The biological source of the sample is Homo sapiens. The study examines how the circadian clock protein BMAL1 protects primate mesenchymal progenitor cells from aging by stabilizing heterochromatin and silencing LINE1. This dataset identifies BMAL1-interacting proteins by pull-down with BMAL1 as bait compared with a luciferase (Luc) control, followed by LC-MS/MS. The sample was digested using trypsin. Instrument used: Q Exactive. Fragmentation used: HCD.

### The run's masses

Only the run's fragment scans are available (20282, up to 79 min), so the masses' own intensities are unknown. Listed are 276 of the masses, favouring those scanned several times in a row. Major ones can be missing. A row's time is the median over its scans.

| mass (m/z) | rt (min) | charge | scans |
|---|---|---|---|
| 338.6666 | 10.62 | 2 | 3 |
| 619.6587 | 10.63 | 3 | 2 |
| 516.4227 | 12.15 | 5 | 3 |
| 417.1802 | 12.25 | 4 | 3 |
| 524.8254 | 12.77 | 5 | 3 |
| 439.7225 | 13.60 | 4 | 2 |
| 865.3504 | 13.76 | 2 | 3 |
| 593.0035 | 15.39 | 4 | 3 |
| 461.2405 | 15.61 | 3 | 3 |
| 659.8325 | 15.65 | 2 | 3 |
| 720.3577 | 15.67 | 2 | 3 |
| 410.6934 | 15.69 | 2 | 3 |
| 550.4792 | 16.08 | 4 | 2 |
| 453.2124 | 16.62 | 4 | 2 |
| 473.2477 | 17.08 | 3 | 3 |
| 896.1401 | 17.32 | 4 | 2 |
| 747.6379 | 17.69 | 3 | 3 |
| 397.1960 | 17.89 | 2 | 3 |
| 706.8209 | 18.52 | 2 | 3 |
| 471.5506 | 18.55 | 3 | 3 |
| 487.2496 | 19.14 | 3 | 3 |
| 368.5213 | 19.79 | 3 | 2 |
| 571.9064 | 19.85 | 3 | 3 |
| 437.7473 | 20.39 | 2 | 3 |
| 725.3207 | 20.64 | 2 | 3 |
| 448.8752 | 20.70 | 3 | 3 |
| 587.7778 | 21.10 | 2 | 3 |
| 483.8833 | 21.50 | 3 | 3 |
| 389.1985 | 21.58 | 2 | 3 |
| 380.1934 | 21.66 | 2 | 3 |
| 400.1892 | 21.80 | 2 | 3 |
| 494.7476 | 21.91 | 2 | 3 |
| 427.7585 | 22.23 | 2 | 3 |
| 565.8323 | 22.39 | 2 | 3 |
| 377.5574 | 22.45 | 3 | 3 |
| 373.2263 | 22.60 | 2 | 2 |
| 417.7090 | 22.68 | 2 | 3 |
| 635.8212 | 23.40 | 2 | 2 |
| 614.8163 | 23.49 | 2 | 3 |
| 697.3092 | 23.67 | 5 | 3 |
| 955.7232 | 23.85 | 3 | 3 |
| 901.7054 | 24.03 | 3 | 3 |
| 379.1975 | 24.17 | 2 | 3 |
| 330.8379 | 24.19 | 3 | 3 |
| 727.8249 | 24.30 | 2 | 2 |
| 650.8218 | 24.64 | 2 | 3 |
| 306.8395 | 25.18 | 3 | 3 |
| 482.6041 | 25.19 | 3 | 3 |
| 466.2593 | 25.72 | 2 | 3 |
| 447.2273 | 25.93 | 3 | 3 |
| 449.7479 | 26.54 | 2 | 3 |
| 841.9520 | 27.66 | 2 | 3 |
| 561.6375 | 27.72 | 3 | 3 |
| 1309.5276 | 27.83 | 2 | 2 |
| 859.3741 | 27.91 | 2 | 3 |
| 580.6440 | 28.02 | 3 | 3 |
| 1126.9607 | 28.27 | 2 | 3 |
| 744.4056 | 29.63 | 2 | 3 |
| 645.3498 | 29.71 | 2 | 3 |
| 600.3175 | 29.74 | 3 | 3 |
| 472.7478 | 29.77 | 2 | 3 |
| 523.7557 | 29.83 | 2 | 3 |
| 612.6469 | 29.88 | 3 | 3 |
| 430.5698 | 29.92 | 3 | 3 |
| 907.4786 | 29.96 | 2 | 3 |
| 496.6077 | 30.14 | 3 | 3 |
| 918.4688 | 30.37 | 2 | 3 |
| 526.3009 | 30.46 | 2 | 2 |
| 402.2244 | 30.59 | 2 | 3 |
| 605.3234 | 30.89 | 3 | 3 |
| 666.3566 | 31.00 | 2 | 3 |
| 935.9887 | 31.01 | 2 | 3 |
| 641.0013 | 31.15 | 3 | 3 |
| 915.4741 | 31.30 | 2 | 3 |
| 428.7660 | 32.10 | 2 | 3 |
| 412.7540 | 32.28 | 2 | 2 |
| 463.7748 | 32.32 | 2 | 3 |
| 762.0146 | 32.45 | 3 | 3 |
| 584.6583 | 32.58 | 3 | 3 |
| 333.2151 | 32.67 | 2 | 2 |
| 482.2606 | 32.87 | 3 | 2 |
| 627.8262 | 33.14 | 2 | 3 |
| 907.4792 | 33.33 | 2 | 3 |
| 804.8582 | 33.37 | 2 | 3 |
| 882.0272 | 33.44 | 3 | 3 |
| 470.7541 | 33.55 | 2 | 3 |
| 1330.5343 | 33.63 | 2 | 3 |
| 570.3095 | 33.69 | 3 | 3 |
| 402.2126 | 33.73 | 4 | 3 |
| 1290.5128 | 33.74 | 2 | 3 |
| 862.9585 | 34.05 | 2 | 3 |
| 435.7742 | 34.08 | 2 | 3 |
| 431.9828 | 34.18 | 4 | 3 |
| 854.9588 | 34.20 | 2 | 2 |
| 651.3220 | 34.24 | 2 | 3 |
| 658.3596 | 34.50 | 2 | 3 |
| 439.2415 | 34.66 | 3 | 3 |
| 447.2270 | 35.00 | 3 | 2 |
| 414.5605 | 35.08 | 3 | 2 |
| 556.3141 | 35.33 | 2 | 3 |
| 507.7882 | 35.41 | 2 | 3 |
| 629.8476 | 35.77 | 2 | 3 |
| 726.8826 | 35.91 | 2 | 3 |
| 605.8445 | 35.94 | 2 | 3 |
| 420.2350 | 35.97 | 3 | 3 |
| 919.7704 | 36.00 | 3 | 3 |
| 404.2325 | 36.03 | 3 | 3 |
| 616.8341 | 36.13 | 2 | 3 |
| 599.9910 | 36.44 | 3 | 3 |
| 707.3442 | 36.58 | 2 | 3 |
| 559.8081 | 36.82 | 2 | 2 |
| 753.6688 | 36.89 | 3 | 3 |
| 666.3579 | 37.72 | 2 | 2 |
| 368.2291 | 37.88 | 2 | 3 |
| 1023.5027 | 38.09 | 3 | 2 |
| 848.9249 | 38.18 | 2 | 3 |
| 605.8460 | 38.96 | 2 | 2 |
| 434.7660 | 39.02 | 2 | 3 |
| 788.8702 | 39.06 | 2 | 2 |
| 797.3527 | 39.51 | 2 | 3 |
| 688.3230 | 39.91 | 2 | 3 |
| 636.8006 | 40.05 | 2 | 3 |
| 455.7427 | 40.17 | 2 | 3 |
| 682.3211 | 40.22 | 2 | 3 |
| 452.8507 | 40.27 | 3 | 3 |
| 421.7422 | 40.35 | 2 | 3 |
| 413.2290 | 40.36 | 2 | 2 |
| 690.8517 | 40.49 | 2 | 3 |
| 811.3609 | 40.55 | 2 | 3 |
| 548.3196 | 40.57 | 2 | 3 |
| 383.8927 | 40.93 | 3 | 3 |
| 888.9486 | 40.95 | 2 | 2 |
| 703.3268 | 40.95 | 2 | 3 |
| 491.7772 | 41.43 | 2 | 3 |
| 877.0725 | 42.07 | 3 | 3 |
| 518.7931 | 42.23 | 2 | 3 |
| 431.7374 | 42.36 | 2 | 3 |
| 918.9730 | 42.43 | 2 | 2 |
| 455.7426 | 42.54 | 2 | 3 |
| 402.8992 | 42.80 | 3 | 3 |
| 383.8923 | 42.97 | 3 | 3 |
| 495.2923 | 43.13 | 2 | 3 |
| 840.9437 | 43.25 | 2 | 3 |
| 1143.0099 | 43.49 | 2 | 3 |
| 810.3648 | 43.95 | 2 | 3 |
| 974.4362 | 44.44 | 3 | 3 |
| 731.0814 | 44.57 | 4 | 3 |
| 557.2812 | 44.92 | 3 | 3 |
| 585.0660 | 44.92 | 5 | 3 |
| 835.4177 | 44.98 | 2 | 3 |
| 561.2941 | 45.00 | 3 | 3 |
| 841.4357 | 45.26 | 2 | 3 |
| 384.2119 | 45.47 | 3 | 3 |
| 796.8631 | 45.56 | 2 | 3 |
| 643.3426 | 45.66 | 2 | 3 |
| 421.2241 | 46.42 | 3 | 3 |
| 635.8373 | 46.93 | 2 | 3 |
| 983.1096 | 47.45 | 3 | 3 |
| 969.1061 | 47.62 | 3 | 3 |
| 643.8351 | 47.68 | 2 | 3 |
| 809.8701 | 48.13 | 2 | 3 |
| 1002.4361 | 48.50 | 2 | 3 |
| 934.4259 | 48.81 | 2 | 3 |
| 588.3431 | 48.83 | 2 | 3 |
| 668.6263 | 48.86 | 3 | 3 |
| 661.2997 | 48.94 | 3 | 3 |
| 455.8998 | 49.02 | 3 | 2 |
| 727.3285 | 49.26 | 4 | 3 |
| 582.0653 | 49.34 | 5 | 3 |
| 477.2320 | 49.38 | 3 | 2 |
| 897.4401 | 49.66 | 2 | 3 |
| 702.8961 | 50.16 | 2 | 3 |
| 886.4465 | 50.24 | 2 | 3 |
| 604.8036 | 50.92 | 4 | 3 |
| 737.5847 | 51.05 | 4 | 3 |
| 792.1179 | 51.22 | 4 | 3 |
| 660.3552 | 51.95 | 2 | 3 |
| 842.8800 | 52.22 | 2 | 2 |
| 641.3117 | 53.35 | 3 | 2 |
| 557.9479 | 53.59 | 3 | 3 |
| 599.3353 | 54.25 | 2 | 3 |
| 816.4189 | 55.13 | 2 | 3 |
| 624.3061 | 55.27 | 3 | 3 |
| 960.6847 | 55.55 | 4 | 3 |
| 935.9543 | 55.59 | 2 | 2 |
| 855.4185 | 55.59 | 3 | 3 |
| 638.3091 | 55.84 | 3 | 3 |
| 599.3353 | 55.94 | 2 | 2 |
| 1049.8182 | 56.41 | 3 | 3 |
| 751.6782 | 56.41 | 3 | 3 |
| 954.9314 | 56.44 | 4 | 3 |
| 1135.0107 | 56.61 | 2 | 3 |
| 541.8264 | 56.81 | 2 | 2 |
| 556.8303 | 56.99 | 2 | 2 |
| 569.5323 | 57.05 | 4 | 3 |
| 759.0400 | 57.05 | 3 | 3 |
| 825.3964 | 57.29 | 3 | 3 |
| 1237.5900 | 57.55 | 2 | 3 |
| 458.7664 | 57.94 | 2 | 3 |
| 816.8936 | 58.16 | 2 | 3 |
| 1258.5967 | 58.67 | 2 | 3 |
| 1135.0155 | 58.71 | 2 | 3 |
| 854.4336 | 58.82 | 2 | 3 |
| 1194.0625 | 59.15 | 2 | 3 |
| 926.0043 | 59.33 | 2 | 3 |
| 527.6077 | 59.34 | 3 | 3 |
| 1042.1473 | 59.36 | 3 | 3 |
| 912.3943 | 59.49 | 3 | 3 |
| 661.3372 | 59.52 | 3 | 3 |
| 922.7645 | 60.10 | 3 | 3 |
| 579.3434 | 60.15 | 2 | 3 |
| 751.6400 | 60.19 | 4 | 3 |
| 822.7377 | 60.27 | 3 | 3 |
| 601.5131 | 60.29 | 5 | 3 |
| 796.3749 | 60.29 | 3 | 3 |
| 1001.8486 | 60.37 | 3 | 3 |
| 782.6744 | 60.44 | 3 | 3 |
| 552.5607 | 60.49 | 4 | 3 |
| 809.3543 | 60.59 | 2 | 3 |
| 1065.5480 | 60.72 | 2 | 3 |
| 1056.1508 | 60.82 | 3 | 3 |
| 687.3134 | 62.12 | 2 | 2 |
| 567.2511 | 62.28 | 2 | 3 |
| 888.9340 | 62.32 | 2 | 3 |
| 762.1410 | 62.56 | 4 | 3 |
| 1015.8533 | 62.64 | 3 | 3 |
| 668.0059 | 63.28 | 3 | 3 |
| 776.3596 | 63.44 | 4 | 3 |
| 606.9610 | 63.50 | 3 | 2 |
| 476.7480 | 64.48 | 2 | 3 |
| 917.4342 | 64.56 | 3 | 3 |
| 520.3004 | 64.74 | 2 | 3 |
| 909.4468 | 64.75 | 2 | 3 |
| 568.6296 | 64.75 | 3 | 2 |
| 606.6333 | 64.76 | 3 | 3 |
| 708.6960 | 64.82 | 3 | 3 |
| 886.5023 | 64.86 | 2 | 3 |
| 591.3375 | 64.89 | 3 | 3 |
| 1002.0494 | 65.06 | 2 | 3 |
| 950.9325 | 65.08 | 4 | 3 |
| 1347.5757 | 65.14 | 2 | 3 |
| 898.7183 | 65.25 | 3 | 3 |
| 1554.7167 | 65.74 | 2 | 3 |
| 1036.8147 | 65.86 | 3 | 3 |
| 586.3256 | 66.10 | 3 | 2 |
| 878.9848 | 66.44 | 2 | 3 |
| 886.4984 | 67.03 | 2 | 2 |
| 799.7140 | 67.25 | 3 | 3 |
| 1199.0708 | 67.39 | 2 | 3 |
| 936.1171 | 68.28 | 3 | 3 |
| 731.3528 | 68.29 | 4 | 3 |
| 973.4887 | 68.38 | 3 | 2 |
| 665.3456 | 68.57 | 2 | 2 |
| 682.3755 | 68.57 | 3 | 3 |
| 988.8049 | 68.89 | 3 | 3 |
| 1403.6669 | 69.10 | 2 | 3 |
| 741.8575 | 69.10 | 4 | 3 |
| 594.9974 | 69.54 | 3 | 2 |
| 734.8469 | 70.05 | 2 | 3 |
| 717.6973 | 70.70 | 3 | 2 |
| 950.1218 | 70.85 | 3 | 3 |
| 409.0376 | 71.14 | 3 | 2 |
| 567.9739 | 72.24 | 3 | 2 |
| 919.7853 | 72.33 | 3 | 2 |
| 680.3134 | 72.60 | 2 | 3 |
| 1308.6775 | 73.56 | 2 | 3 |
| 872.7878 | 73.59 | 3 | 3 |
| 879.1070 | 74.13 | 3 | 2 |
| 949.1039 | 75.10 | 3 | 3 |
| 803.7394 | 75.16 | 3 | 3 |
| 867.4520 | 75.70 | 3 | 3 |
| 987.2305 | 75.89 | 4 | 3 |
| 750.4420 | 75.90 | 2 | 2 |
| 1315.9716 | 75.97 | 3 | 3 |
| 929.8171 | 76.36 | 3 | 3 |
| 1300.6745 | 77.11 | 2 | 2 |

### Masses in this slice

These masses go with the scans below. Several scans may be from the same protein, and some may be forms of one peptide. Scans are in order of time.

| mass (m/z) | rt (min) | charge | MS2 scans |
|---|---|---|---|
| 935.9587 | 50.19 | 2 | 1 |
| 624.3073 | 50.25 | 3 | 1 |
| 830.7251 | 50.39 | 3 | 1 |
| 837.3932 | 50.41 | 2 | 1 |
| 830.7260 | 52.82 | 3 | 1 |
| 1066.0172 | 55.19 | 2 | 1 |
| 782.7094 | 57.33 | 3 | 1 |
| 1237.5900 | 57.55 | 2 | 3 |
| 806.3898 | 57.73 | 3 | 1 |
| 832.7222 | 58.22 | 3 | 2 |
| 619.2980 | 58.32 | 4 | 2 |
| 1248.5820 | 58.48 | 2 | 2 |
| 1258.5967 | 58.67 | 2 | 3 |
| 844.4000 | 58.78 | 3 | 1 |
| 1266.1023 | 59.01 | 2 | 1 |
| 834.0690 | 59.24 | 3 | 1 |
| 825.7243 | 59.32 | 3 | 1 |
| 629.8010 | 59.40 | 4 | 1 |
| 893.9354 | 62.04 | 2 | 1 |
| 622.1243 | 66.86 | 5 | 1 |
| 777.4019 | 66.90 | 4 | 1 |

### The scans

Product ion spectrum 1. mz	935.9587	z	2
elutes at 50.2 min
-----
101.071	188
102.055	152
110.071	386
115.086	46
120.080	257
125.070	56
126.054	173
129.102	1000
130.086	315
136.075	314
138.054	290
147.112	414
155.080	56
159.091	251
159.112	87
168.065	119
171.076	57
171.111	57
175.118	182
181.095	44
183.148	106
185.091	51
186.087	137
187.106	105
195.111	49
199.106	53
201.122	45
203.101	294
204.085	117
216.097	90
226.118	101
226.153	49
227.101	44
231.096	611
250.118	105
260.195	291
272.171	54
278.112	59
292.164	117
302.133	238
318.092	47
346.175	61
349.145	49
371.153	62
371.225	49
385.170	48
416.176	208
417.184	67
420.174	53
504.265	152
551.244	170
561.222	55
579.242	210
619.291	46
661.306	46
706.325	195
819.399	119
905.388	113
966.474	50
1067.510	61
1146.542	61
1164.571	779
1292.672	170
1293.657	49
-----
Interpretation: TEANYKPTFLSDDELK
Confidence in the match: firm, 99%
Annotation: 129.102: y1-H2O; 1164.571: y10; 231.096: b2; 147.112: y1; 130.086: y1-NH3; 136.075: imm. Y; 203.101: a2; 260.195: y2; 120.080: imm. F; 302.133: b3; 579.242: b5; 416.176: b4; 706.325: y6; 1292.672: y11; 551.244: a5; 102.055: imm. E; 504.265: y4; 186.087: int. AN; 819.399: y7; 292.164: int. YK; 250.118: int. NY-CO; 346.175: int. PTF; 1067.510: y9; 278.112: int. NY; 171.111: int. PT-CO; 561.222: b5-H2O; 199.106: int. PT; 966.474: y8; 226.153: int. KP; 371.225: y3-H2O; 318.092: int. SDD; 619.291: y5; 201.122: int. LS; 181.095: int. PT-H2O

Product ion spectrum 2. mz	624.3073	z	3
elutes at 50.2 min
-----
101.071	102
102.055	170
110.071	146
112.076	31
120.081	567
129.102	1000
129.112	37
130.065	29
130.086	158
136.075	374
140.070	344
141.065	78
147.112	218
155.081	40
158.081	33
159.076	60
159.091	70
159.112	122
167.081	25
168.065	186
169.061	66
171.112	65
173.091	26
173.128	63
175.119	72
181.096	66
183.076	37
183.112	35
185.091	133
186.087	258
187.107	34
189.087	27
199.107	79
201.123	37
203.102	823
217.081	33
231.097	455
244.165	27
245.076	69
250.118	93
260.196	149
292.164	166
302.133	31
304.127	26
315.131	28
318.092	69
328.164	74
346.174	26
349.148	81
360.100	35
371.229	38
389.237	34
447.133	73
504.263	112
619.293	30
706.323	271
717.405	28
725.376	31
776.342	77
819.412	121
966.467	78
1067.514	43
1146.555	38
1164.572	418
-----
The same neutral mass as scan 1, in a different charge state and at about the same time. Recurring here: that scan's y2, y4, y5, y6, y7, y8, y9 and y10.
Interpretation: TEANYKPTFLSDDELK
Confidence in the match: firm, 99%
Annotation: 129.102: y1-H2O; 203.102: a2; 120.081: imm. F; 231.097: b2; 1164.572: y10; 136.075: imm. Y; 706.323: y6; 186.087: int. AN; 147.112: y1; 102.055: imm. E; 292.164: int. YK; 130.086: y1-NH3; 260.196: y2; 819.412: y7; 504.263: y4; 349.148: int. ANY; 199.107: int. PT; 966.467: y8; 328.164: int. PTF-H2O; 447.133: int. SDDE; 318.092: int. SDD; 245.076: int. DE; 181.096: int. PT-H2O; 171.112: int. PT-CO; 173.128: int. LS-CO; 1067.514: y9; 371.229: y3-H2O; 1146.555: y10-H2O; 201.123: int. LS; 183.112: int. LS-H2O; 360.100: int. DDE; 389.237: y3; 217.081: int. DE-CO; 302.133: b3; 619.293: y5; 315.131: int. EAN; 346.174: int. PTF

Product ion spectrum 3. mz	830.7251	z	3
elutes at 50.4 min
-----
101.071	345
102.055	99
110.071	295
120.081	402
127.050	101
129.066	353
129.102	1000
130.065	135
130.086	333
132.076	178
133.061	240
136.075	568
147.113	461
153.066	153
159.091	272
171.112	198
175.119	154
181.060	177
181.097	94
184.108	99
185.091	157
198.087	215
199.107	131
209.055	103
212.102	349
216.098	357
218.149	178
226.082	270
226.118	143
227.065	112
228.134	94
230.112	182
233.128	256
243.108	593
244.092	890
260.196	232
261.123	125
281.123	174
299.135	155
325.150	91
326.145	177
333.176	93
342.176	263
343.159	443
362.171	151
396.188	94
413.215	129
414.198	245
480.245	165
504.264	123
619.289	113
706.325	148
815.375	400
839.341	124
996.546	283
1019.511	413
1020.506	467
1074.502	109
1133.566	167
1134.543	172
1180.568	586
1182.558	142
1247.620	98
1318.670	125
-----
Interpretation: GATNPYTEANYKP(+15.99)TFLSDDELK
Confidence in the match: speculative, 35%
Annotation: 129.102: y1-H2O; 1180.568: y10; 136.075: imm. Y; 147.113: y1; 120.081: imm. F; 129.066: b2; 212.102: b3-H2O; 101.071: a2; 130.086: y1-NH3; 260.196: y2; 230.112: b3; 326.145: b4-H2O; 362.171: int. PYT; 706.325: y6; 504.264: y4; 619.289: y5; 102.055: imm. E

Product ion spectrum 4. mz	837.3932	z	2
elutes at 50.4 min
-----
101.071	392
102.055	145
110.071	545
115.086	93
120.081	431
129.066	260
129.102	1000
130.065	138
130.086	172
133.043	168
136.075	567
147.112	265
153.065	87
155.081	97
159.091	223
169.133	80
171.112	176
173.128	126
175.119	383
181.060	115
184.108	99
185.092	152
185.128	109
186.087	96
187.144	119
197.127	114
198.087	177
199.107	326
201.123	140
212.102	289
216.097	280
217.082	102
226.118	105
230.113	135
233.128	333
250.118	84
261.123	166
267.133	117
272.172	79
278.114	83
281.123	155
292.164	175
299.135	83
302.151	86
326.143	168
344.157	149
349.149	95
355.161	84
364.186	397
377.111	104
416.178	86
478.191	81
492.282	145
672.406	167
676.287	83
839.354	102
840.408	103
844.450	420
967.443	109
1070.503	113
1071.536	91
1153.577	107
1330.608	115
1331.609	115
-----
Interpretation: GATNPYTEANYKPTF
Confidence in the match: firm, 99%
Annotation: 136.075: imm. Y; 120.081: imm. F; 364.186: y3; 101.071: a2; 212.102: b3-H2O; 129.066: b2; 326.143: b4-H2O; 344.157: b4; 102.055: imm. E; 492.282: y4; 230.113: b3; 267.133: y2; 1070.503: y9; 349.149: int. ANY; 416.178: int. TEAN; 478.191: int. EANY

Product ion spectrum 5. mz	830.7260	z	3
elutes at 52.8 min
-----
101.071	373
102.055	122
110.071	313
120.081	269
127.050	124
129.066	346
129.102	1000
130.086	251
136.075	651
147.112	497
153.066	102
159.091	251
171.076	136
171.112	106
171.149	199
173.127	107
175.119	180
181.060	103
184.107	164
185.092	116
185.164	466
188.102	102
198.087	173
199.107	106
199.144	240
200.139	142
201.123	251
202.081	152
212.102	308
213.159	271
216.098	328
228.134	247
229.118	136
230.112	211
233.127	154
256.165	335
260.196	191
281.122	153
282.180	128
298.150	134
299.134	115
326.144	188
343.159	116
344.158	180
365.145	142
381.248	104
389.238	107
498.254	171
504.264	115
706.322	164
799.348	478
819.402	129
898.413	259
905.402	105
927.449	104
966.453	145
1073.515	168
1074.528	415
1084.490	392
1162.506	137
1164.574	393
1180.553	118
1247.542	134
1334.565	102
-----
Against scan 1, the neutral mass is about 619.25 Da heavier. The peaks in common include that scan's y1, y2, y4, y6, y7 and y10.
Interpretation: GATNP(+15.99)YTEANYKPTFLSDDELK
Confidence in the match: tentative, 55%
Alternative assignments: GATNPYTEANYKP(+15.99)TFLSDDELK - speculative, 5%
Annotation (first sequence): 129.102: y1-H2O; 136.075: imm. Y; 147.112: y1; 1164.574: y10; 101.071: a2; 129.066: b2; 212.102: b3-H2O; 120.081: imm. F; 130.086: y1-NH3; 230.112: b3; 260.196: y2; 326.144: b4-H2O; 344.158: b4; 706.322: y6; 819.402: y7; 102.055: imm. E; 504.264: y4; 389.238: y3

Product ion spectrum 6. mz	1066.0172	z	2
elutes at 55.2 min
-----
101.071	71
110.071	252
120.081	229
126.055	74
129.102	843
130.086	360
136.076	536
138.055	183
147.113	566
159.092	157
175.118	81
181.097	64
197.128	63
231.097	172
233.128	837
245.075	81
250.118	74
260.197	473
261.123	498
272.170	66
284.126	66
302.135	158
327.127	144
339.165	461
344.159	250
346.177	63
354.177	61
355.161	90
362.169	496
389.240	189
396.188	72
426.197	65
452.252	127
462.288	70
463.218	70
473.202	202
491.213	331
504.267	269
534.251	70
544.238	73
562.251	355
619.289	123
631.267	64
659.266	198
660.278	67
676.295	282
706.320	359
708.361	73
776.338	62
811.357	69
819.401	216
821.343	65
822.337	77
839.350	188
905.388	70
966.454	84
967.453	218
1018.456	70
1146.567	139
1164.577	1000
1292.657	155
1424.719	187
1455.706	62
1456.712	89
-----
Compared with scan 1, the neutral mass is about 260.12 Da heavier. Recurring here: scan 1's y1, y2, y4, y5, y6, y7, y10 and y11. Moved by the same mass: that scan's b2 to 491.213 (b4 here), b3 to 562.251 (b5 here), b4 to 676.295 (b6 here), b5 to 839.350 (b7 here).
Interpretation: PYTEANYKPTFLSDDELK
Confidence in the match: firm, 99%
Annotation: 1164.577: y10; 129.102: y1-H2O; 233.128: a2; 147.113: y1; 136.076: imm. Y; 261.123: b2; 362.169: b3; 260.197: y2; 130.086: y1-NH3; 706.320: y6; 562.251: b5; 491.213: b4; 676.295: b6; 504.267: y4; 344.159: b3-H2O; 120.081: imm. F; 967.453: b8; 819.401: y7; 473.202: b4-H2O; 659.266: b6-NH3; 389.240: y3; 839.350: b7; 231.097: int. TE; 302.135: int. TEA; 1292.657: y11; 1146.567: y10-H2O; 619.289: y5; 245.075: int. DE; 822.337: b7-NH3; 544.238: b5-H2O; 463.218: a4; 534.251: a5; 811.357: a7; 284.126: int. TEA-H2O; 821.343: b7-H2O; 346.177: int. PTF

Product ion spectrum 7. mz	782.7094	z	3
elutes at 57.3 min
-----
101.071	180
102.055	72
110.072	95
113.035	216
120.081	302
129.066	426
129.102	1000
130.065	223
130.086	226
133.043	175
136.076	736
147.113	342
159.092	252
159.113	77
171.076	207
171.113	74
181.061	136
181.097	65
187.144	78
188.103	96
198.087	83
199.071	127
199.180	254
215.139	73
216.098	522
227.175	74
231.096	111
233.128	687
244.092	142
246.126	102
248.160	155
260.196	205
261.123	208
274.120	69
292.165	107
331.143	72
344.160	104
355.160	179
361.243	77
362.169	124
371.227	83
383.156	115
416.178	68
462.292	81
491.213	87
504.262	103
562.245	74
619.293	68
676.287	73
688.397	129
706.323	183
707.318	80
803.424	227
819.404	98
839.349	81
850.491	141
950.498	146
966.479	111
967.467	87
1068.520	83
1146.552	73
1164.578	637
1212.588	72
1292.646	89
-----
Against scan 6, the neutral mass is about 215.09 Da heavier. Shared peaks include scan 6's y1, y2, y4, y5, y6, y7 and y10.
Interpretation: TNPYTEANYKPTFLSDDELK
Confidence in the match: good, 90%
Annotation: 129.102: y1-H2O; 136.076: imm. Y; 1164.578: y10; 216.098: b2; 147.113: y1; 120.081: imm. F; 130.086: y1-NH3; 260.196: y2; 706.323: y6; 199.071: b2-NH3; 362.169: int. PYT; 966.479: y8; 344.160: int. PYT-H2O; 504.262: y4; 819.404: y7; 188.103: a2; 491.213: int. PYTE; 371.227: y3-H2O; 198.087: b2-H2O; 102.055: imm. E; 416.178: int. TEAN; 619.293: y5

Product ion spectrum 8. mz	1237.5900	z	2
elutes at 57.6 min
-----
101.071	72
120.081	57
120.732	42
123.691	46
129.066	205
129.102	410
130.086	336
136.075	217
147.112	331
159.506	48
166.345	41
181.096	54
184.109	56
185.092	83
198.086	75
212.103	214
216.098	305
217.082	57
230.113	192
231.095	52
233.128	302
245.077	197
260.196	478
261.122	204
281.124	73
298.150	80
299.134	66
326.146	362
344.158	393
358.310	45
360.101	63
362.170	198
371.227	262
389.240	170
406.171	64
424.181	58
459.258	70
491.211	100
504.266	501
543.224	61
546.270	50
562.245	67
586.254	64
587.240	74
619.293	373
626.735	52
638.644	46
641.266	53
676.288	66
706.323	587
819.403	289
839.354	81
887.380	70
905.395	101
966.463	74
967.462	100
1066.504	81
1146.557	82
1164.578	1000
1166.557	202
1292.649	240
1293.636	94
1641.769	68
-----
Relative to scan 7, this peptide measures about 128.06 Da heavier. The peaks in common include that scan's y1, y2, y4, y5, y6, y7, y8 and y10. Moved by the same mass: that scan's b2 to 344.158 (b4 here).
Interpretation: GATNPYTEANYKPTFLSDDELK
Confidence in the match: firm, 99%
Annotation: 1164.578: y10; 706.323: y6; 504.266: y4; 260.196: y2; 129.102: y1-H2O; 344.158: b4; 619.293: y5; 326.146: b4-H2O; 130.086: y1-NH3; 147.112: y1; 216.098: int. TN; 233.128: int. PY-CO; 819.403: y7; 371.227: y3-H2O; 1292.649: y11; 136.075: imm. Y; 212.103: b3-H2O; 129.066: b2; 261.122: int. PY; 362.170: int. PYT; 245.077: int. DE; 230.113: b3; 389.240: y3; 905.395: b9; 491.211: int. PYTE; 1146.557: y10-H2O; 198.086: int. TN-H2O; 587.240: b6-NH3; 966.463: y8; 101.071: a2; 459.258: int. PTFL; 887.380: b9-H2O; 562.245: int. PYTEA; 676.288: int. PYTEAN; 586.254: b6-H2O; 360.101: int. DDE; 424.181: b5-NH3; 120.081: imm. F; 217.082: int. DE-CO; 231.095: int. TE

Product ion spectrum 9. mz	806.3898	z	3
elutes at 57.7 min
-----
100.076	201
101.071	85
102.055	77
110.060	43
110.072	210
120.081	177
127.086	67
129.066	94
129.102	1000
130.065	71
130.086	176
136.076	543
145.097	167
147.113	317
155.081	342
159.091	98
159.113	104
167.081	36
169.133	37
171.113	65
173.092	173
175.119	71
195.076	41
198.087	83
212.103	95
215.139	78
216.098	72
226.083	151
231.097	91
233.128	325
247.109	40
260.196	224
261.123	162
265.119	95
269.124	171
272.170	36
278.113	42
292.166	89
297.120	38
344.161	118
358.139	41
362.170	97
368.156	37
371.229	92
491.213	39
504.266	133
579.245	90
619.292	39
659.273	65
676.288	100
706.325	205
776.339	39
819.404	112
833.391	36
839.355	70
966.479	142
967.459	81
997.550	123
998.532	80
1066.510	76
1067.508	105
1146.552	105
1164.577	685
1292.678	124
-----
Against scan 8, this peptide measures about 57.02 Da lighter. Shared peaks include scan 8's y1, y2, y4, y5, y6, y7, y8 and y10. Moved by the same mass: scan 8's b3 to 173.092 (b2 here).
Interpretation: ATNPYTEANYKPTFLSDDELK
Confidence in the match: firm, 99%
Annotation: 129.102: y1-H2O; 1164.577: y10; 136.076: imm. Y; 155.081: b2-H2O; 233.128: int. PY-CO; 147.113: y1; 260.196: y2; 706.325: y6; 120.081: imm. F; 130.086: y1-NH3; 173.092: b2; 269.124: b3-H2O; 145.097: a2; 261.123: int. PY; 966.479: y8; 504.266: y4; 1292.678: y11; 344.161: int. PYT-H2O; 819.404: y7; 676.288: int. PYTEAN; 362.170: int. PYT; 212.103: int. NP; 265.119: int. YT; 371.229: y3-H2O; 231.097: int. TE; 292.166: int. YK; 198.087: int. TN-H2O; 102.055: imm. E; 216.098: int. TN; 278.113: int. NY; 247.109: int. YT-H2O; 491.213: int. PYTE; 619.292: y5

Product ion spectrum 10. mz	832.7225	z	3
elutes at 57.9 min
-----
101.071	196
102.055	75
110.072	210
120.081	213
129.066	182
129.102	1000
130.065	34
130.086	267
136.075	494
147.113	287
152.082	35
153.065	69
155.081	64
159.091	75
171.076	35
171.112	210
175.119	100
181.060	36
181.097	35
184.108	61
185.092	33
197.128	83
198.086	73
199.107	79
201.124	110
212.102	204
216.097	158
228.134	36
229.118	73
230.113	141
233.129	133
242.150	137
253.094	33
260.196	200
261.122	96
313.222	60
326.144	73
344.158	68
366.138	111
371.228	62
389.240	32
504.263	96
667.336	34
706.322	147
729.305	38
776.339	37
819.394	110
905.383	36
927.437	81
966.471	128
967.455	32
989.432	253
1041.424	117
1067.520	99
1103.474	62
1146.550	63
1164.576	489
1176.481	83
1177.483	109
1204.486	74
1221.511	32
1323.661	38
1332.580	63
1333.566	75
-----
Relative to scan 8, the neutral mass is about 21.98 Da heavier. Shared peaks include that scan's b4, y1, y2, y3, y4, y6, y8 and y10.
Interpretation: GATNPYTEANYKPTFLSDDELK, carrying a sodium ion in place of a proton (+21.982 Da) at an undetermined site
Confidence in the match: good, 90%
Annotation: 129.102: y1-H2O; 136.075: imm. Y; 1164.576: y10; 147.113: y1; 130.086: y1-NH3; 120.081: imm. F; 171.112: int. PT-CO; 212.102: b3-H2O; 260.196: y2; 101.071: a2; 129.066: b2; 216.097: int. TN; 706.322: y6; 230.113: b3; 233.129: int. PY-CO; 966.471: y8; 1041.424: b10; 201.124: int. LS; 1067.520: y9; 261.122: int. PY; 504.263: y4; 199.107: int. PT; 102.055: imm. E; 1204.486: b11; 198.086: int. TN-H2O; 326.144: b4-H2O; 344.158: b4; 1332.580: b12; 371.228: y3-H2O; 181.097: int. PT-H2O; 389.240: y3

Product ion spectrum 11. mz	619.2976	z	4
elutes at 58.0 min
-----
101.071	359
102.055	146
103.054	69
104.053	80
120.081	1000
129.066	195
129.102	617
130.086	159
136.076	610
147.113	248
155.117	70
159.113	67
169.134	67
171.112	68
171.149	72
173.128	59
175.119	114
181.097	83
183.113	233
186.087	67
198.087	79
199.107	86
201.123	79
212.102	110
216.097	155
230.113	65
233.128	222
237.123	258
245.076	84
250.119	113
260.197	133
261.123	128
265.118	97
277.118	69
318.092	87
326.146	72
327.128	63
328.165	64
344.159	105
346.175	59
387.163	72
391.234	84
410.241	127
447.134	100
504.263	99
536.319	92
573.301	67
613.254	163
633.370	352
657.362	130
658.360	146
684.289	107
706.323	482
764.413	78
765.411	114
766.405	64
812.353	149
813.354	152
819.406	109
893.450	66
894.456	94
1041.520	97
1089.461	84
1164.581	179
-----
The same neutral mass as scan 8, at another charge and at about the same time. The peaks in common include that scan's b3, b4, y1, y2, y4, y6, y7 and y10.
Interpretation: GATNPYTEANYKPTFLSDDELK
Confidence in the match: good, 90%
Annotation: 120.081: imm. F; 129.102: y1-H2O; 136.076: imm. Y; 706.323: y6; 101.071: a2; 237.123: int. YT-CO; 147.113: y1; 183.113: int. LS-H2O; 233.128: int. PY-CO; 129.066: b2; 1164.581: y10; 130.086: y1-NH3; 216.097: int. TN; 102.055: imm. E; 260.197: y2; 261.123: int. PY; 212.102: b3-H2O; 819.406: y7; 344.159: b4; 447.134: int. SDDE; 504.263: y4; 265.118: int. YT; 318.092: int. SDD; 199.107: int. PT; 245.076: int. DE; 181.097: int. PT-H2O; 198.087: int. TN-H2O; 201.123: int. LS; 326.146: b4-H2O; 171.112: int. PT-CO; 186.087: int. AN; 230.113: b3; 328.165: int. PTF-H2O; 327.128: b4-NH3; 173.128: int. LS-CO; 346.175: int. PTF
Likely co-fragmented peptide: DRDPEAQFEMPYVVR, 3+, precursor 617.96. Ions: 175.119: y1; 387.163: b3; 536.319: y4; 613.254: b5; 633.370: y5; 684.289: b6; 764.413: y6; 812.353: b7; 893.450: y7

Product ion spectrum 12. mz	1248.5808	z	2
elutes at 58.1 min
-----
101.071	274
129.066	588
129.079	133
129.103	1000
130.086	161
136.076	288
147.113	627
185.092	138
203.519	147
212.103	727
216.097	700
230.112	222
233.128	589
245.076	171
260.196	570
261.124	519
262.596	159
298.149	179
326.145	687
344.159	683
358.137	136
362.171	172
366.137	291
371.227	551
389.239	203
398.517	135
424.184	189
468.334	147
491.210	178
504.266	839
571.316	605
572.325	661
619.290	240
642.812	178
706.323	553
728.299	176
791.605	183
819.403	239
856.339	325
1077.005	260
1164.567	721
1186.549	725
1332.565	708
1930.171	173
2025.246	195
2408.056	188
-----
The same neutral mass as scan 10, at another charge and at about the same time. The peaks in common include that scan's b4, b12, y1, y2, y3, y4, y6 and y10.
Interpretation: GATNPYTEANYKPTFLSDDELK and a sodium ion in place of a proton (+21.982 Da), position not fixed by the fragments
Confidence in the match: good, 90%
Annotation: 129.103: y1-H2O; 504.266: y4; 212.103: b3-H2O; 1164.567: y10; 1332.565: b12; 216.097: int. TN; 326.145: b4-H2O; 344.159: b4; 147.113: y1; 233.128: int. PY-CO; 129.066: b2; 260.196: y2; 706.323: y6; 371.227: y3-H2O; 261.124: int. PY; 856.339: b8; 136.076: imm. Y; 101.071: a2; 1077.005: y18^2; 619.290: y5; 819.403: y7; 230.112: b3; 389.239: y3; 424.184: b5-NH3; 362.171: int. PYT; 245.076: int. DE; 130.086: y1-NH3

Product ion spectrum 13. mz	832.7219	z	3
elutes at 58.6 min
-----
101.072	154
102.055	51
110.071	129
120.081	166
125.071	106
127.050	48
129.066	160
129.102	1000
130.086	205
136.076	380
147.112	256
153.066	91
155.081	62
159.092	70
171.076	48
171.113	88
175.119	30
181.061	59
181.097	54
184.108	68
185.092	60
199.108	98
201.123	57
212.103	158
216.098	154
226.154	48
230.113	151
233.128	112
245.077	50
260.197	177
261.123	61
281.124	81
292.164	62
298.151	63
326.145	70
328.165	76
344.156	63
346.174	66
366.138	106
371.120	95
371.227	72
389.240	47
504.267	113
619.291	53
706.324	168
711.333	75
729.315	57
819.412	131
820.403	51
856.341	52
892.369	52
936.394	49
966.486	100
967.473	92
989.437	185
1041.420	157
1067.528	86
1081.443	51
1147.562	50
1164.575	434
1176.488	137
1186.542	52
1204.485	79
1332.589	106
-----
The same precursor as scan 10. The peaks in common include scan 10's y1, y2, y3, y4, y6, y8, y9 and y10.
Interpretation: GATNPYTEANYKPTFLSDDELK and a sodium ion in place of a proton (+21.982 Da), position not fixed by the fragments
Confidence in the match: good, 90%
Annotation: 129.102: y1-H2O; 1164.575: y10; 136.076: imm. Y; 147.112: y1; 130.086: y1-NH3; 260.197: y2; 706.324: y6; 120.081: imm. F; 129.066: b2; 212.103: b3-H2O; 1041.420: b10; 101.072: a2; 216.098: int. TN; 230.113: b3; 1176.488: a11; 819.412: y7; 504.267: y4; 233.128: int. PY-CO; 1332.589: b12; 966.486: y8; 199.108: int. PT; 171.113: int. PT-CO; 1067.528: y9; 1204.485: b11; 328.165: int. PTF-H2O; 371.227: y3-H2O; 326.145: b4-H2O; 346.174: int. PTF; 344.156: b4; 292.164: int. YK; 261.123: int. PY; 201.123: int. LS; 181.097: int. PT-H2O; 619.291: y5; 856.341: b8; 102.055: imm. E; 1147.562: y10-NH3; 245.077: int. DE; 226.154: int. KP; 389.240: y3

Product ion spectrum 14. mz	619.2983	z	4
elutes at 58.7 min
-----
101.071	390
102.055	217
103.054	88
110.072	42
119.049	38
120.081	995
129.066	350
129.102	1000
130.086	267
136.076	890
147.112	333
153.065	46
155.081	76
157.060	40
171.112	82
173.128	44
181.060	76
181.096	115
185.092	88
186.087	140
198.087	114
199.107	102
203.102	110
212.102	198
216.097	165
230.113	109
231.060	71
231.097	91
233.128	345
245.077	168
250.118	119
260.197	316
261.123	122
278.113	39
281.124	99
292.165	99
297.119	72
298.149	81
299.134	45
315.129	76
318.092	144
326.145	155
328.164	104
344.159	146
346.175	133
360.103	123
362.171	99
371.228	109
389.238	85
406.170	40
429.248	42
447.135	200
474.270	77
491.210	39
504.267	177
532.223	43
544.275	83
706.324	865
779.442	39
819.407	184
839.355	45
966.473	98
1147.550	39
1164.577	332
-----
The same neutral mass as scan 8, in a different charge state. The peaks in common include scan 8's y1, y2, y3, y4, y6, y7, y8 and y10.
Interpretation: GATNPYTEANYKPTFLSDDELK
Confidence in the match: firm, 99%
Annotation: 129.102: y1-H2O; 120.081: imm. F; 136.076: imm. Y; 706.324: y6; 101.071: a2; 129.066: b2; 233.128: int. PY-CO; 147.112: y1; 1164.577: y10; 260.197: y2; 130.086: y1-NH3; 102.055: imm. E; 447.135: int. SDDE; 212.102: b3-H2O; 819.407: y7; 504.267: y4; 245.077: int. DE; 216.097: int. TN; 326.145: b4-H2O; 344.159: b4; 318.092: int. SDD; 186.087: int. AN; 346.175: int. PTF; 360.103: int. DDE; 261.123: int. PY; 250.118: int. NY-CO; 181.096: int. PT-H2O; 198.087: int. TN-H2O; 203.102: int. TE-CO; 230.113: b3; 371.228: y3-H2O; 328.164: int. PTF-H2O; 199.107: int. PT; 362.171: int. PYT; 292.165: int. YK; 966.473: y8; 231.097: int. TE; 389.238: y3; 171.112: int. PT-CO; 474.270: int. KPTF; 315.129: int. EAN; 297.119: int. EAN-H2O; 231.060: int. DD; 278.113: int. NY; 1147.550: y10-NH3; 491.210: int. PYTE

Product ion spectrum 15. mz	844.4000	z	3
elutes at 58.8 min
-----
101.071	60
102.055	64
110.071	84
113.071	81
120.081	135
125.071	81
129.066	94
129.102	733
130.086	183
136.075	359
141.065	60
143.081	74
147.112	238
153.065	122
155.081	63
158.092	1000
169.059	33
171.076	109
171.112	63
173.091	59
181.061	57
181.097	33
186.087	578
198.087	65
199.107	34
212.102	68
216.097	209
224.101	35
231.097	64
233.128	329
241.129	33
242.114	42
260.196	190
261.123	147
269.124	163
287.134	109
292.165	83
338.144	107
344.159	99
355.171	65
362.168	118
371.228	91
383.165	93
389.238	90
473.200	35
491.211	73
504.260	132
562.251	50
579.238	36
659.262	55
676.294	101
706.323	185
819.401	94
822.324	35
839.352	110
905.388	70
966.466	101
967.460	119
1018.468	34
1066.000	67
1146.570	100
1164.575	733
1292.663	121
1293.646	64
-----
Against scan 8, this peptide measures about 57.01 Da heavier. The peaks in common include that scan's y2, y3, y4, y6, y7, y8, y10 and y11. Shifted by that mass: scan 8's b3 to 287.134.
Interpretation: (+57.02)-GATNPYTEANYKPTFLSDDELK
Confidence in the match: fair, 70%
Annotation: 158.092: a2; 129.102: y1-H2O; 1164.575: y10; 186.087: b2; 136.075: imm. Y; 233.128: int. PY-CO; 147.112: y1; 216.097: int. TN; 260.196: y2; 706.323: y6; 130.086: y1-NH3; 269.124: b3-H2O; 261.123: int. PY; 120.081: imm. F; 504.260: y4; 1292.663: y11; 362.168: int. PYT; 287.134: b3; 966.466: y8; 676.294: int. PYTEAN; 1146.570: y10-H2O; 344.159: int. PYT-H2O; 819.401: y7; 383.165: b4-H2O; 371.228: y3-H2O; 389.238: y3; 292.165: int. YK; 491.211: int. PYTE; 212.102: int. NP; 1066.000: y18^2; 198.087: int. TN-H2O; 231.097: int. TE; 102.055: imm. E; 155.081: int. AT-H2O; 171.112: int. PT-CO; 173.091: int. AT; 562.251: int. PYTEA; 199.107: int. PT; 181.097: int. PT-H2O

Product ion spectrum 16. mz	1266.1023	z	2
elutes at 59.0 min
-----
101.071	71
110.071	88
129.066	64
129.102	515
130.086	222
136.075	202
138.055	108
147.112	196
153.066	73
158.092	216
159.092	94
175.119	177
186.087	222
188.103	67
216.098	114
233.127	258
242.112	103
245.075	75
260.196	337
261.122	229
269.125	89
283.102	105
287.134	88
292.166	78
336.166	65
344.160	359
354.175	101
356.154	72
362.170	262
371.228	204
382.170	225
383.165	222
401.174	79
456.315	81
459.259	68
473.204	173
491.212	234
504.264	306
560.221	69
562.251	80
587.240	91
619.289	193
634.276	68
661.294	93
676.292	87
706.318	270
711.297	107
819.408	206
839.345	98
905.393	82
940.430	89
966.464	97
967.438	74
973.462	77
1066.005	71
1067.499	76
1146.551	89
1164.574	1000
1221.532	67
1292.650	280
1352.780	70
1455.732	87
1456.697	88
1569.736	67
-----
Relative to scan 8, the neutral mass is about 57.02 Da heavier. Shared peaks include scan 8's y2, y4, y5, y6, y7, y8, y10 and y11. Moved by the same mass: scan 8's b2 to 186.087, b3 to 287.134, b4 to 401.174.
Interpretation: (+57.02)-GATNPYTEANYKPTFLSDDELK
Confidence in the match: fair, 75%
Annotation: 1164.574: y10; 129.102: y1-H2O; 344.160: int. PYT-H2O; 260.196: y2; 504.264: y4; 1292.650: y11; 706.318: y6; 362.170: int. PYT; 233.127: int. PY-CO; 491.212: int. PYTE; 261.122: int. PY; 130.086: y1-NH3; 383.165: b4-H2O; 186.087: b2; 158.092: a2; 819.408: y7; 371.228: y3-H2O; 136.075: imm. Y; 147.112: y1; 619.289: y5; 216.098: int. TN; 966.464: y8; 661.294: b6; 269.125: b3-H2O; 1146.551: y10-H2O; 287.134: b3; 1455.732: y12; 676.292: int. PYTEAN; 562.251: int. PYTEA; 401.174: b4; 292.166: int. YK; 245.075: int. DE; 1066.005: y18^2; 459.259: int. PTFL; 188.103: int. TN-CO

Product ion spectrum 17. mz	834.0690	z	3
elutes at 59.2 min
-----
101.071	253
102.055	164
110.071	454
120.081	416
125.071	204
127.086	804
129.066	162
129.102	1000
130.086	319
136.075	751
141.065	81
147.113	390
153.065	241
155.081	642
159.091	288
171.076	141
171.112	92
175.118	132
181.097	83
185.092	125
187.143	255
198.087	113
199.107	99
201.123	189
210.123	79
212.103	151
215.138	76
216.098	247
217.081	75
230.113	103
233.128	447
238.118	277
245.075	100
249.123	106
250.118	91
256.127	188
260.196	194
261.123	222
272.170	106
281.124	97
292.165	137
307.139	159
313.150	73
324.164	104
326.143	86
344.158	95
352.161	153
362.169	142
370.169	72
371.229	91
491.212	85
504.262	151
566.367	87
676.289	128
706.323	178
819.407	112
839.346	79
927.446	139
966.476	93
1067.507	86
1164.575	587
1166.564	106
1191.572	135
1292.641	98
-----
Relative to scan 8, the neutral mass is about 26.02 Da heavier. Shared peaks include that scan's y1, y2, y4, y6, y7, y8 and y10. Shifted by that mass: that scan's b2 to 155.081, b3 to 256.127, b4 to 370.169.
Interpretation: (+26.02)-GATNPYTEANYKPTFLSDDELK
Confidence in the match: good, 85%
Annotation: 129.102: y1-H2O; 127.086: a2; 136.075: imm. Y; 155.081: b2; 1164.575: y10; 233.128: int. PY-CO; 120.081: imm. F; 147.113: y1; 130.086: y1-NH3; 238.118: b3-H2O; 216.098: int. TN; 261.123: int. PY; 260.196: y2; 201.123: int. LS; 256.127: b3; 706.323: y6; 102.055: imm. E; 352.161: b4-H2O; 212.103: int. NP; 504.262: y4; 362.169: int. PYT; 927.446: y16-NH3^2; 292.165: int. YK; 676.289: int. PYTEAN; 198.087: int. TN-H2O; 819.407: y7; 249.123: int. TF; 245.075: int. DE; 199.107: int. PT; 344.158: int. PYT-H2O; 966.476: y8; 171.112: int. PT-CO; 371.229: y3-H2O; 491.212: int. PYTE; 181.097: int. PT-H2O; 217.081: int. DE-CO; 313.150: int. TNP; 370.169: b4

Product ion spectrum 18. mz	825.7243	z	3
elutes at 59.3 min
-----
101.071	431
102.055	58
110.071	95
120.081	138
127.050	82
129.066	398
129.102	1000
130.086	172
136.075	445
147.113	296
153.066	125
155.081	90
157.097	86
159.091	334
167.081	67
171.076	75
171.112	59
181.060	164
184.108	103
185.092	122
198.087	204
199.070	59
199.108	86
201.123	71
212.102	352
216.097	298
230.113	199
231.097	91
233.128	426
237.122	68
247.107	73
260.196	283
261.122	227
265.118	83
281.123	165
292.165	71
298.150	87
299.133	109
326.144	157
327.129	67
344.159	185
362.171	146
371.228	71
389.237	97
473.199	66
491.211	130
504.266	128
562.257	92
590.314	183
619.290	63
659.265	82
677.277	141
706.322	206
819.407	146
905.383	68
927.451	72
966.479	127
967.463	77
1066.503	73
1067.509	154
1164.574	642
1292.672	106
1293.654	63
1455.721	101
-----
Against scan 8, this peptide measures about 0.99 Da heavier. The peaks in common include scan 8's y3, y4, y5, y6, y7, y8, y10 and y11.
Interpretation: GATNPYTEAN(+0.98)YKPTFLSDDELK
Confidence in the match: good, 90%
Annotation: 129.102: y1-H2O; 1164.574: y10; 136.075: imm. Y; 101.071: a2; 233.128: int. PY-CO; 129.066: b2; 212.102: b3-H2O; 216.097: int. TN; 147.113: y1; 260.196: y2; 261.122: int. PY; 706.322: y6; 198.087: int. TN-H2O; 230.113: b3; 344.159: b4; 130.086: y1-NH3; 326.144: b4-H2O; 1067.509: y9; 819.407: y7; 362.171: int. PYT; 677.277: int. PYTEAN(+0.98); 120.081: imm. F; 491.211: int. PYTE; 504.266: y4; 966.479: y8; 1292.672: y11; 1455.721: y12; 389.237: y3; 231.097: int. TE; 199.108: int. PT; 265.118: int. YT; 247.107: int. YT-H2O; 1066.503: y18^2; 927.451: y16-H2O^2; 371.228: y3-H2O; 201.123: int. LS; 292.165: int. YK; 237.122: int. YT-CO; 327.129: b4-NH3; 619.290: y5; 171.112: int. PT-CO; 102.055: imm. E

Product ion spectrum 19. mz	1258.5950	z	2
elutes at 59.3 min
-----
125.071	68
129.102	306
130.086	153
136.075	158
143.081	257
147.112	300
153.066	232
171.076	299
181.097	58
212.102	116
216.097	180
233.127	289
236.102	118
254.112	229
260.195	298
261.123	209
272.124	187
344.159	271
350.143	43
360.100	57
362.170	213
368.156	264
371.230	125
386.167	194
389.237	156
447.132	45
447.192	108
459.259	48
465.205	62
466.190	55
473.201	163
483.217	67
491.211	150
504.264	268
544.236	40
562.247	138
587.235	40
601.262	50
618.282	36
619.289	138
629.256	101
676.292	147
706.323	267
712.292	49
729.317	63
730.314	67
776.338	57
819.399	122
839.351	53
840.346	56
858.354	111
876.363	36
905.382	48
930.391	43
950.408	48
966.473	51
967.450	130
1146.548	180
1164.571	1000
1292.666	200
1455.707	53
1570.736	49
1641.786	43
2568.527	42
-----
Against scan 8, the neutral mass is about 42.01 Da heavier. The peaks in common include scan 8's y3, y4, y5, y6, y7, y8, y10 and y11. Shifted by that mass: scan 8's b2 to 171.076, b3 to 272.124, b4 to 386.167.
Interpretation: (+42.01)-GATNPYTEANYKPTFLSDDELK
Confidence in the match: good, 90%
Annotation: 1164.571: y10; 129.102: y1-H2O; 147.112: y1; 171.076: b2; 260.195: y2; 233.127: int. PY-CO; 344.159: int. PYT-H2O; 504.264: y4; 706.323: y6; 368.156: b4-H2O; 143.081: a2; 153.066: b2-H2O; 254.112: b3-H2O; 362.170: int. PYT; 261.123: int. PY; 1292.666: y11; 386.167: b4; 272.124: b3; 1146.548: y10-H2O; 216.097: int. TN; 136.075: imm. Y; 389.237: y3; 130.086: y1-NH3; 491.211: int. PYTE; 676.292: int. PYTEAN; 562.247: int. PYTEA; 619.289: y5; 371.230: y3-H2O; 819.399: y7; 212.102: int. NP; 858.354: b8-H2O; 629.256: b6-NH3; 483.217: b5; 729.317: b7-H2O; 465.205: b5-H2O; 360.100: int. DDE; 466.190: b5-NH3; 966.473: y8; 459.259: int. PTFL; 447.132: int. SDDE; 930.391: b9-NH3; 876.363: b8

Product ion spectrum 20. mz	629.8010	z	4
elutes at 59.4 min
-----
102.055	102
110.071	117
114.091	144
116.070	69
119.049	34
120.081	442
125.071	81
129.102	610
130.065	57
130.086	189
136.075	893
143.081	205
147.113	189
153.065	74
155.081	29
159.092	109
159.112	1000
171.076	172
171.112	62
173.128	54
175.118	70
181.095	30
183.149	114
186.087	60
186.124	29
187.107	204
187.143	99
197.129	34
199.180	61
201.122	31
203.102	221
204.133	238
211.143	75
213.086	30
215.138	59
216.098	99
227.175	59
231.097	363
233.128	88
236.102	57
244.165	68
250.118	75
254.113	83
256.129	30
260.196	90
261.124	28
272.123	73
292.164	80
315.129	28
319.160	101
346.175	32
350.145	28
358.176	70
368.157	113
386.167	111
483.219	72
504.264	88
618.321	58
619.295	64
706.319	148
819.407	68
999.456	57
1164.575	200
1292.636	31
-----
The same neutral mass as scan 19, in a different charge state and at about the same time. Shared peaks include scan 19's b5, y1, y2, y4, y5, y6, y7 and y10.
Interpretation: (+42.01)-GATNPYTEANYKPTFLSDDELK
Confidence in the match: good, 90%
Annotation: 136.075: imm. Y; 129.102: y1-H2O; 120.081: imm. F; 143.081: a2; 1164.575: y10; 147.113: y1; 130.086: y1-NH3; 171.076: b2; 706.319: y6; 368.157: b4-H2O; 386.167: b4; 102.055: imm. E; 260.196: y2; 504.264: y4; 254.113: b3-H2O; 153.065: b2-H2O; 272.123: b3; 483.219: b5; 819.407: y7; 619.295: y5; 346.175: int. PTF; 315.129: int. EAN

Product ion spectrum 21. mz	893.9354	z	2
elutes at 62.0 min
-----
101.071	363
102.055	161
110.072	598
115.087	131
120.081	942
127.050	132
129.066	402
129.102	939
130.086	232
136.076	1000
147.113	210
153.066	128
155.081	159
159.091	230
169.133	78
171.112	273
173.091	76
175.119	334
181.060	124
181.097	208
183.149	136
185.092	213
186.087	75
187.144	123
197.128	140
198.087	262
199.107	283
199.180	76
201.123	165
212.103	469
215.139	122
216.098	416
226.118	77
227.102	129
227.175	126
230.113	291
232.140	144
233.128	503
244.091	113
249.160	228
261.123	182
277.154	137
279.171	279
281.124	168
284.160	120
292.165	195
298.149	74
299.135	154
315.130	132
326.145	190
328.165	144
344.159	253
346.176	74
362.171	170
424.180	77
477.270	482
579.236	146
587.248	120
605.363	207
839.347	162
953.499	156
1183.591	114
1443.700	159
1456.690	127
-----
Relative to scan 4, this peptide measures about 113.08 Da heavier. Recurring here: that scan's b2, b3 and b4. Shifted by that mass: that scan's y3 to 477.270 (y4 here), y4 to 605.363 (y5 here), y9 to 1183.591 (y10 here).
Interpretation: GATNPYTEANYKPTFL
Confidence in the match: firm, 99%
Annotation: 136.076: imm. Y; 120.081: imm. F; 477.270: y4; 212.103: b3-H2O; 129.066: b2; 101.071: a2; 230.113: b3; 279.171: y2; 344.159: b4; 605.363: y5; 326.145: b4-H2O; 362.171: int. PYT; 102.055: imm. E; 1443.700: y12; 953.499: y8; 328.165: int. PTF-H2O; 315.130: int. EAN; 587.248: b6-NH3; 1183.591: y10; 424.180: b5-NH3; 346.176: int. PTF

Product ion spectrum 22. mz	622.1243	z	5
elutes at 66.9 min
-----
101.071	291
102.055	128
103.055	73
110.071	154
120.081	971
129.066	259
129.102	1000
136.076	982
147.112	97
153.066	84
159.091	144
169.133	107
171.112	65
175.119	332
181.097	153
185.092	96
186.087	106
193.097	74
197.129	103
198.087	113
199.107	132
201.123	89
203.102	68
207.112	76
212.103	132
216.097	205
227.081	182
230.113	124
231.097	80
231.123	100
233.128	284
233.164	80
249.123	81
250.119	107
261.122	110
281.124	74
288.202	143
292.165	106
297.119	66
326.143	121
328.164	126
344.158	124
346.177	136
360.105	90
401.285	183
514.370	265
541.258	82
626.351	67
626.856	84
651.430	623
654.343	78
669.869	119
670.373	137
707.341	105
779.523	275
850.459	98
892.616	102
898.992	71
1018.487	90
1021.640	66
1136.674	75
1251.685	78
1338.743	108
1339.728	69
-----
Relative to scan 8, the neutral mass is about 632.42 Da heavier. Shared peaks include that scan's b2, b3 and b4. Moved by the same mass: that scan's y1 to 779.523 (y6 here), y2 to 892.616 (y7 here), y3 to 1021.640 (y8 here), y4 to 1136.674 (y9 here), y5 to 1251.685 (y10 here).
Interpretation: GATNPYTEANYKPTFLSDDELKHLILR
Confidence in the match: firm, 99%
Annotation: 136.076: imm. Y; 120.081: imm. F; 651.430: y5; 175.119: y1; 101.071: a2; 233.128: int. PY-CO; 779.523: y6; 514.370: y4; 129.066: b2; 216.097: int. TN; 401.285: y3; 110.071: imm. H; 181.097: int. PT-H2O; 288.202: y2; 670.373: y11^2 M+1; 346.177: int. PTF; 212.103: b3-H2O; 199.107: int. PT; 102.055: imm. E; 328.164: int. PTF-H2O; 344.158: b4; 230.113: b3; 326.143: b4-H2O; 669.869: y11^2; 198.087: int. TN-H2O; 261.122: int. PY; 1338.743: y11; 292.165: int. YK; 186.087: int. AN; 892.616: y7; 850.459: y14^2; 360.105: int. DDE; 201.123: int. LS; 626.856: y10^2 M+1; 249.123: int. TF; 231.097: int. TE; 1251.685: y10; 1136.674: y9; 898.992: y15^2; 203.102: int. TE-CO; 626.351: y10^2; 1021.640: y8; 171.112: int. PT-CO

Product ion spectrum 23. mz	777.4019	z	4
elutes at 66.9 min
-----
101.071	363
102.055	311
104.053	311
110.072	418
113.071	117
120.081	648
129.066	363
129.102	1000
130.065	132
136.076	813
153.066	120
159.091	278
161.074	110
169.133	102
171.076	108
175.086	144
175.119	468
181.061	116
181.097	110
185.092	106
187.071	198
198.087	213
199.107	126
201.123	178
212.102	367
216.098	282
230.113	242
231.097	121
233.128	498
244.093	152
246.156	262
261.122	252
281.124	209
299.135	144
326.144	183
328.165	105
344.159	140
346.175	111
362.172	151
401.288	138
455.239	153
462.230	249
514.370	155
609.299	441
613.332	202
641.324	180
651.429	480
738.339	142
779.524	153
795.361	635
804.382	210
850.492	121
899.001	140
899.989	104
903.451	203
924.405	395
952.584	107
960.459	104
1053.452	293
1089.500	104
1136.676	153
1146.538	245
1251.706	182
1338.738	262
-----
The same neutral mass as scan 22, at another charge and at about the same time. The peaks in common include that scan's y3, y4, y5, y6, y9, y10, y11 and y15^2.
Interpretation: GATNPYTEANYKPTFLSDDELKHLILR
Confidence in the match: good, 90%
Annotation: 136.076: imm. Y; 120.081: imm. F; 651.429: y5; 175.119: y1; 110.072: imm. H; 212.102: b3-H2O; 129.066: b2; 101.071: a2; 102.055: imm. E; 1338.738: y11; 230.113: b3; 326.144: b4-H2O; 1251.706: y10; 514.370: y4; 779.524: y6; 1136.676: y9; 362.172: int. PYT; 899.001: y15^2; 344.159: b4; 401.288: y3; 346.175: int. PTF; 328.165: int. PTF-H2O
Likely co-fragmented peptide: AFVHWYVGEGMEEGEFSEAR, 3+, precursor 777.34. Ions: 246.156: y2; 455.239: b4; 462.230: y4; 609.299: y5; 738.339: y6; 795.361: y7; 804.382: b6; 903.451: b7; 924.405: y8; 1053.452: y9; 1146.538: b10

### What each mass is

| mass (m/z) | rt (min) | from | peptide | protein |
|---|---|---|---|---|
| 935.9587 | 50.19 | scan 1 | TEANYKPTFLSDDELK | BMAL1 |
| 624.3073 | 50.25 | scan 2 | TEANYKPTFLSDDELK | BMAL1 |
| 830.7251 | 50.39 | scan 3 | GATNPYTEANYKP(+15.99)TFLSDDELK (only a guess) | BMAL1, if the peptide is right |
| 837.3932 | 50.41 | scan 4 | GATNPYTEANYKPTF | BMAL1 |
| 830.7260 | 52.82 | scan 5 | GATNP(+15.99)YTEANYKPTFLSDDELK (uncertain) | BMAL1, if the peptide is right |
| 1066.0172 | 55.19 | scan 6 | PYTEANYKPTFLSDDELK | BMAL1 |
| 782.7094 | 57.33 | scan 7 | TNPYTEANYKPTFLSDDELK | BMAL1 |
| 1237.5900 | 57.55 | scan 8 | GATNPYTEANYKPTFLSDDELK | BMAL1 |
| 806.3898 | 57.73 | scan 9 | ATNPYTEANYKPTFLSDDELK | BMAL1 |
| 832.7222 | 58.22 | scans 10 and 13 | GATNPYTEANYKPTFLSDDELK with a sodium ion in place of a proton (+21.982 Da) (unlocalised) | BMAL1 |
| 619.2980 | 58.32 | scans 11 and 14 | GATNPYTEANYKPTFLSDDELK | BMAL1 |
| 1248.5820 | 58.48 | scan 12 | GATNPYTEANYKPTFLSDDELK, carrying a sodium ion in place of a proton (+21.982 Da) at an undetermined site | BMAL1 |
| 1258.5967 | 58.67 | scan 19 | (+42.01)-GATNPYTEANYKPTFLSDDELK | BMAL1 |
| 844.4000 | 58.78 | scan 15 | (+57.02)-GATNPYTEANYKPTFLSDDELK (uncertain) | BMAL1, if the peptide is right |
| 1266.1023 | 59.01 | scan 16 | (+57.02)-GATNPYTEANYKPTFLSDDELK (uncertain) | BMAL1, if the peptide is right |
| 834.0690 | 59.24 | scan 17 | (+26.02)-GATNPYTEANYKPTFLSDDELK | BMAL1 |
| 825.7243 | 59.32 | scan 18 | GATNPYTEAN(+0.98)YKPTFLSDDELK | BMAL1 |
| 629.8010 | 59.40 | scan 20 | (+42.01)-GATNPYTEANYKPTFLSDDELK | BMAL1 |
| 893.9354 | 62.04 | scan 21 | GATNPYTEANYKPTFL | BMAL1 |
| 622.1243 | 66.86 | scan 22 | GATNPYTEANYKPTFLSDDELKHLILR | BMAL1 |
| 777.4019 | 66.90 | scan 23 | GATNPYTEANYKPTFLSDDELKHLILR | BMAL1 |

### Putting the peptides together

- Scans 1, 2, 4, 6, 7, 8, 9, 10, 11, 12, 13, 14, 17, 18, 19, 20, 21, 22 and 23: 8 peptides of Basic helix-loop-helix ARNT-like protein 1 (BMAL1, O00327). These scans cover residues 127-153 of its 626 residues. Scans 3, 5, 15 and 16 may belong here too.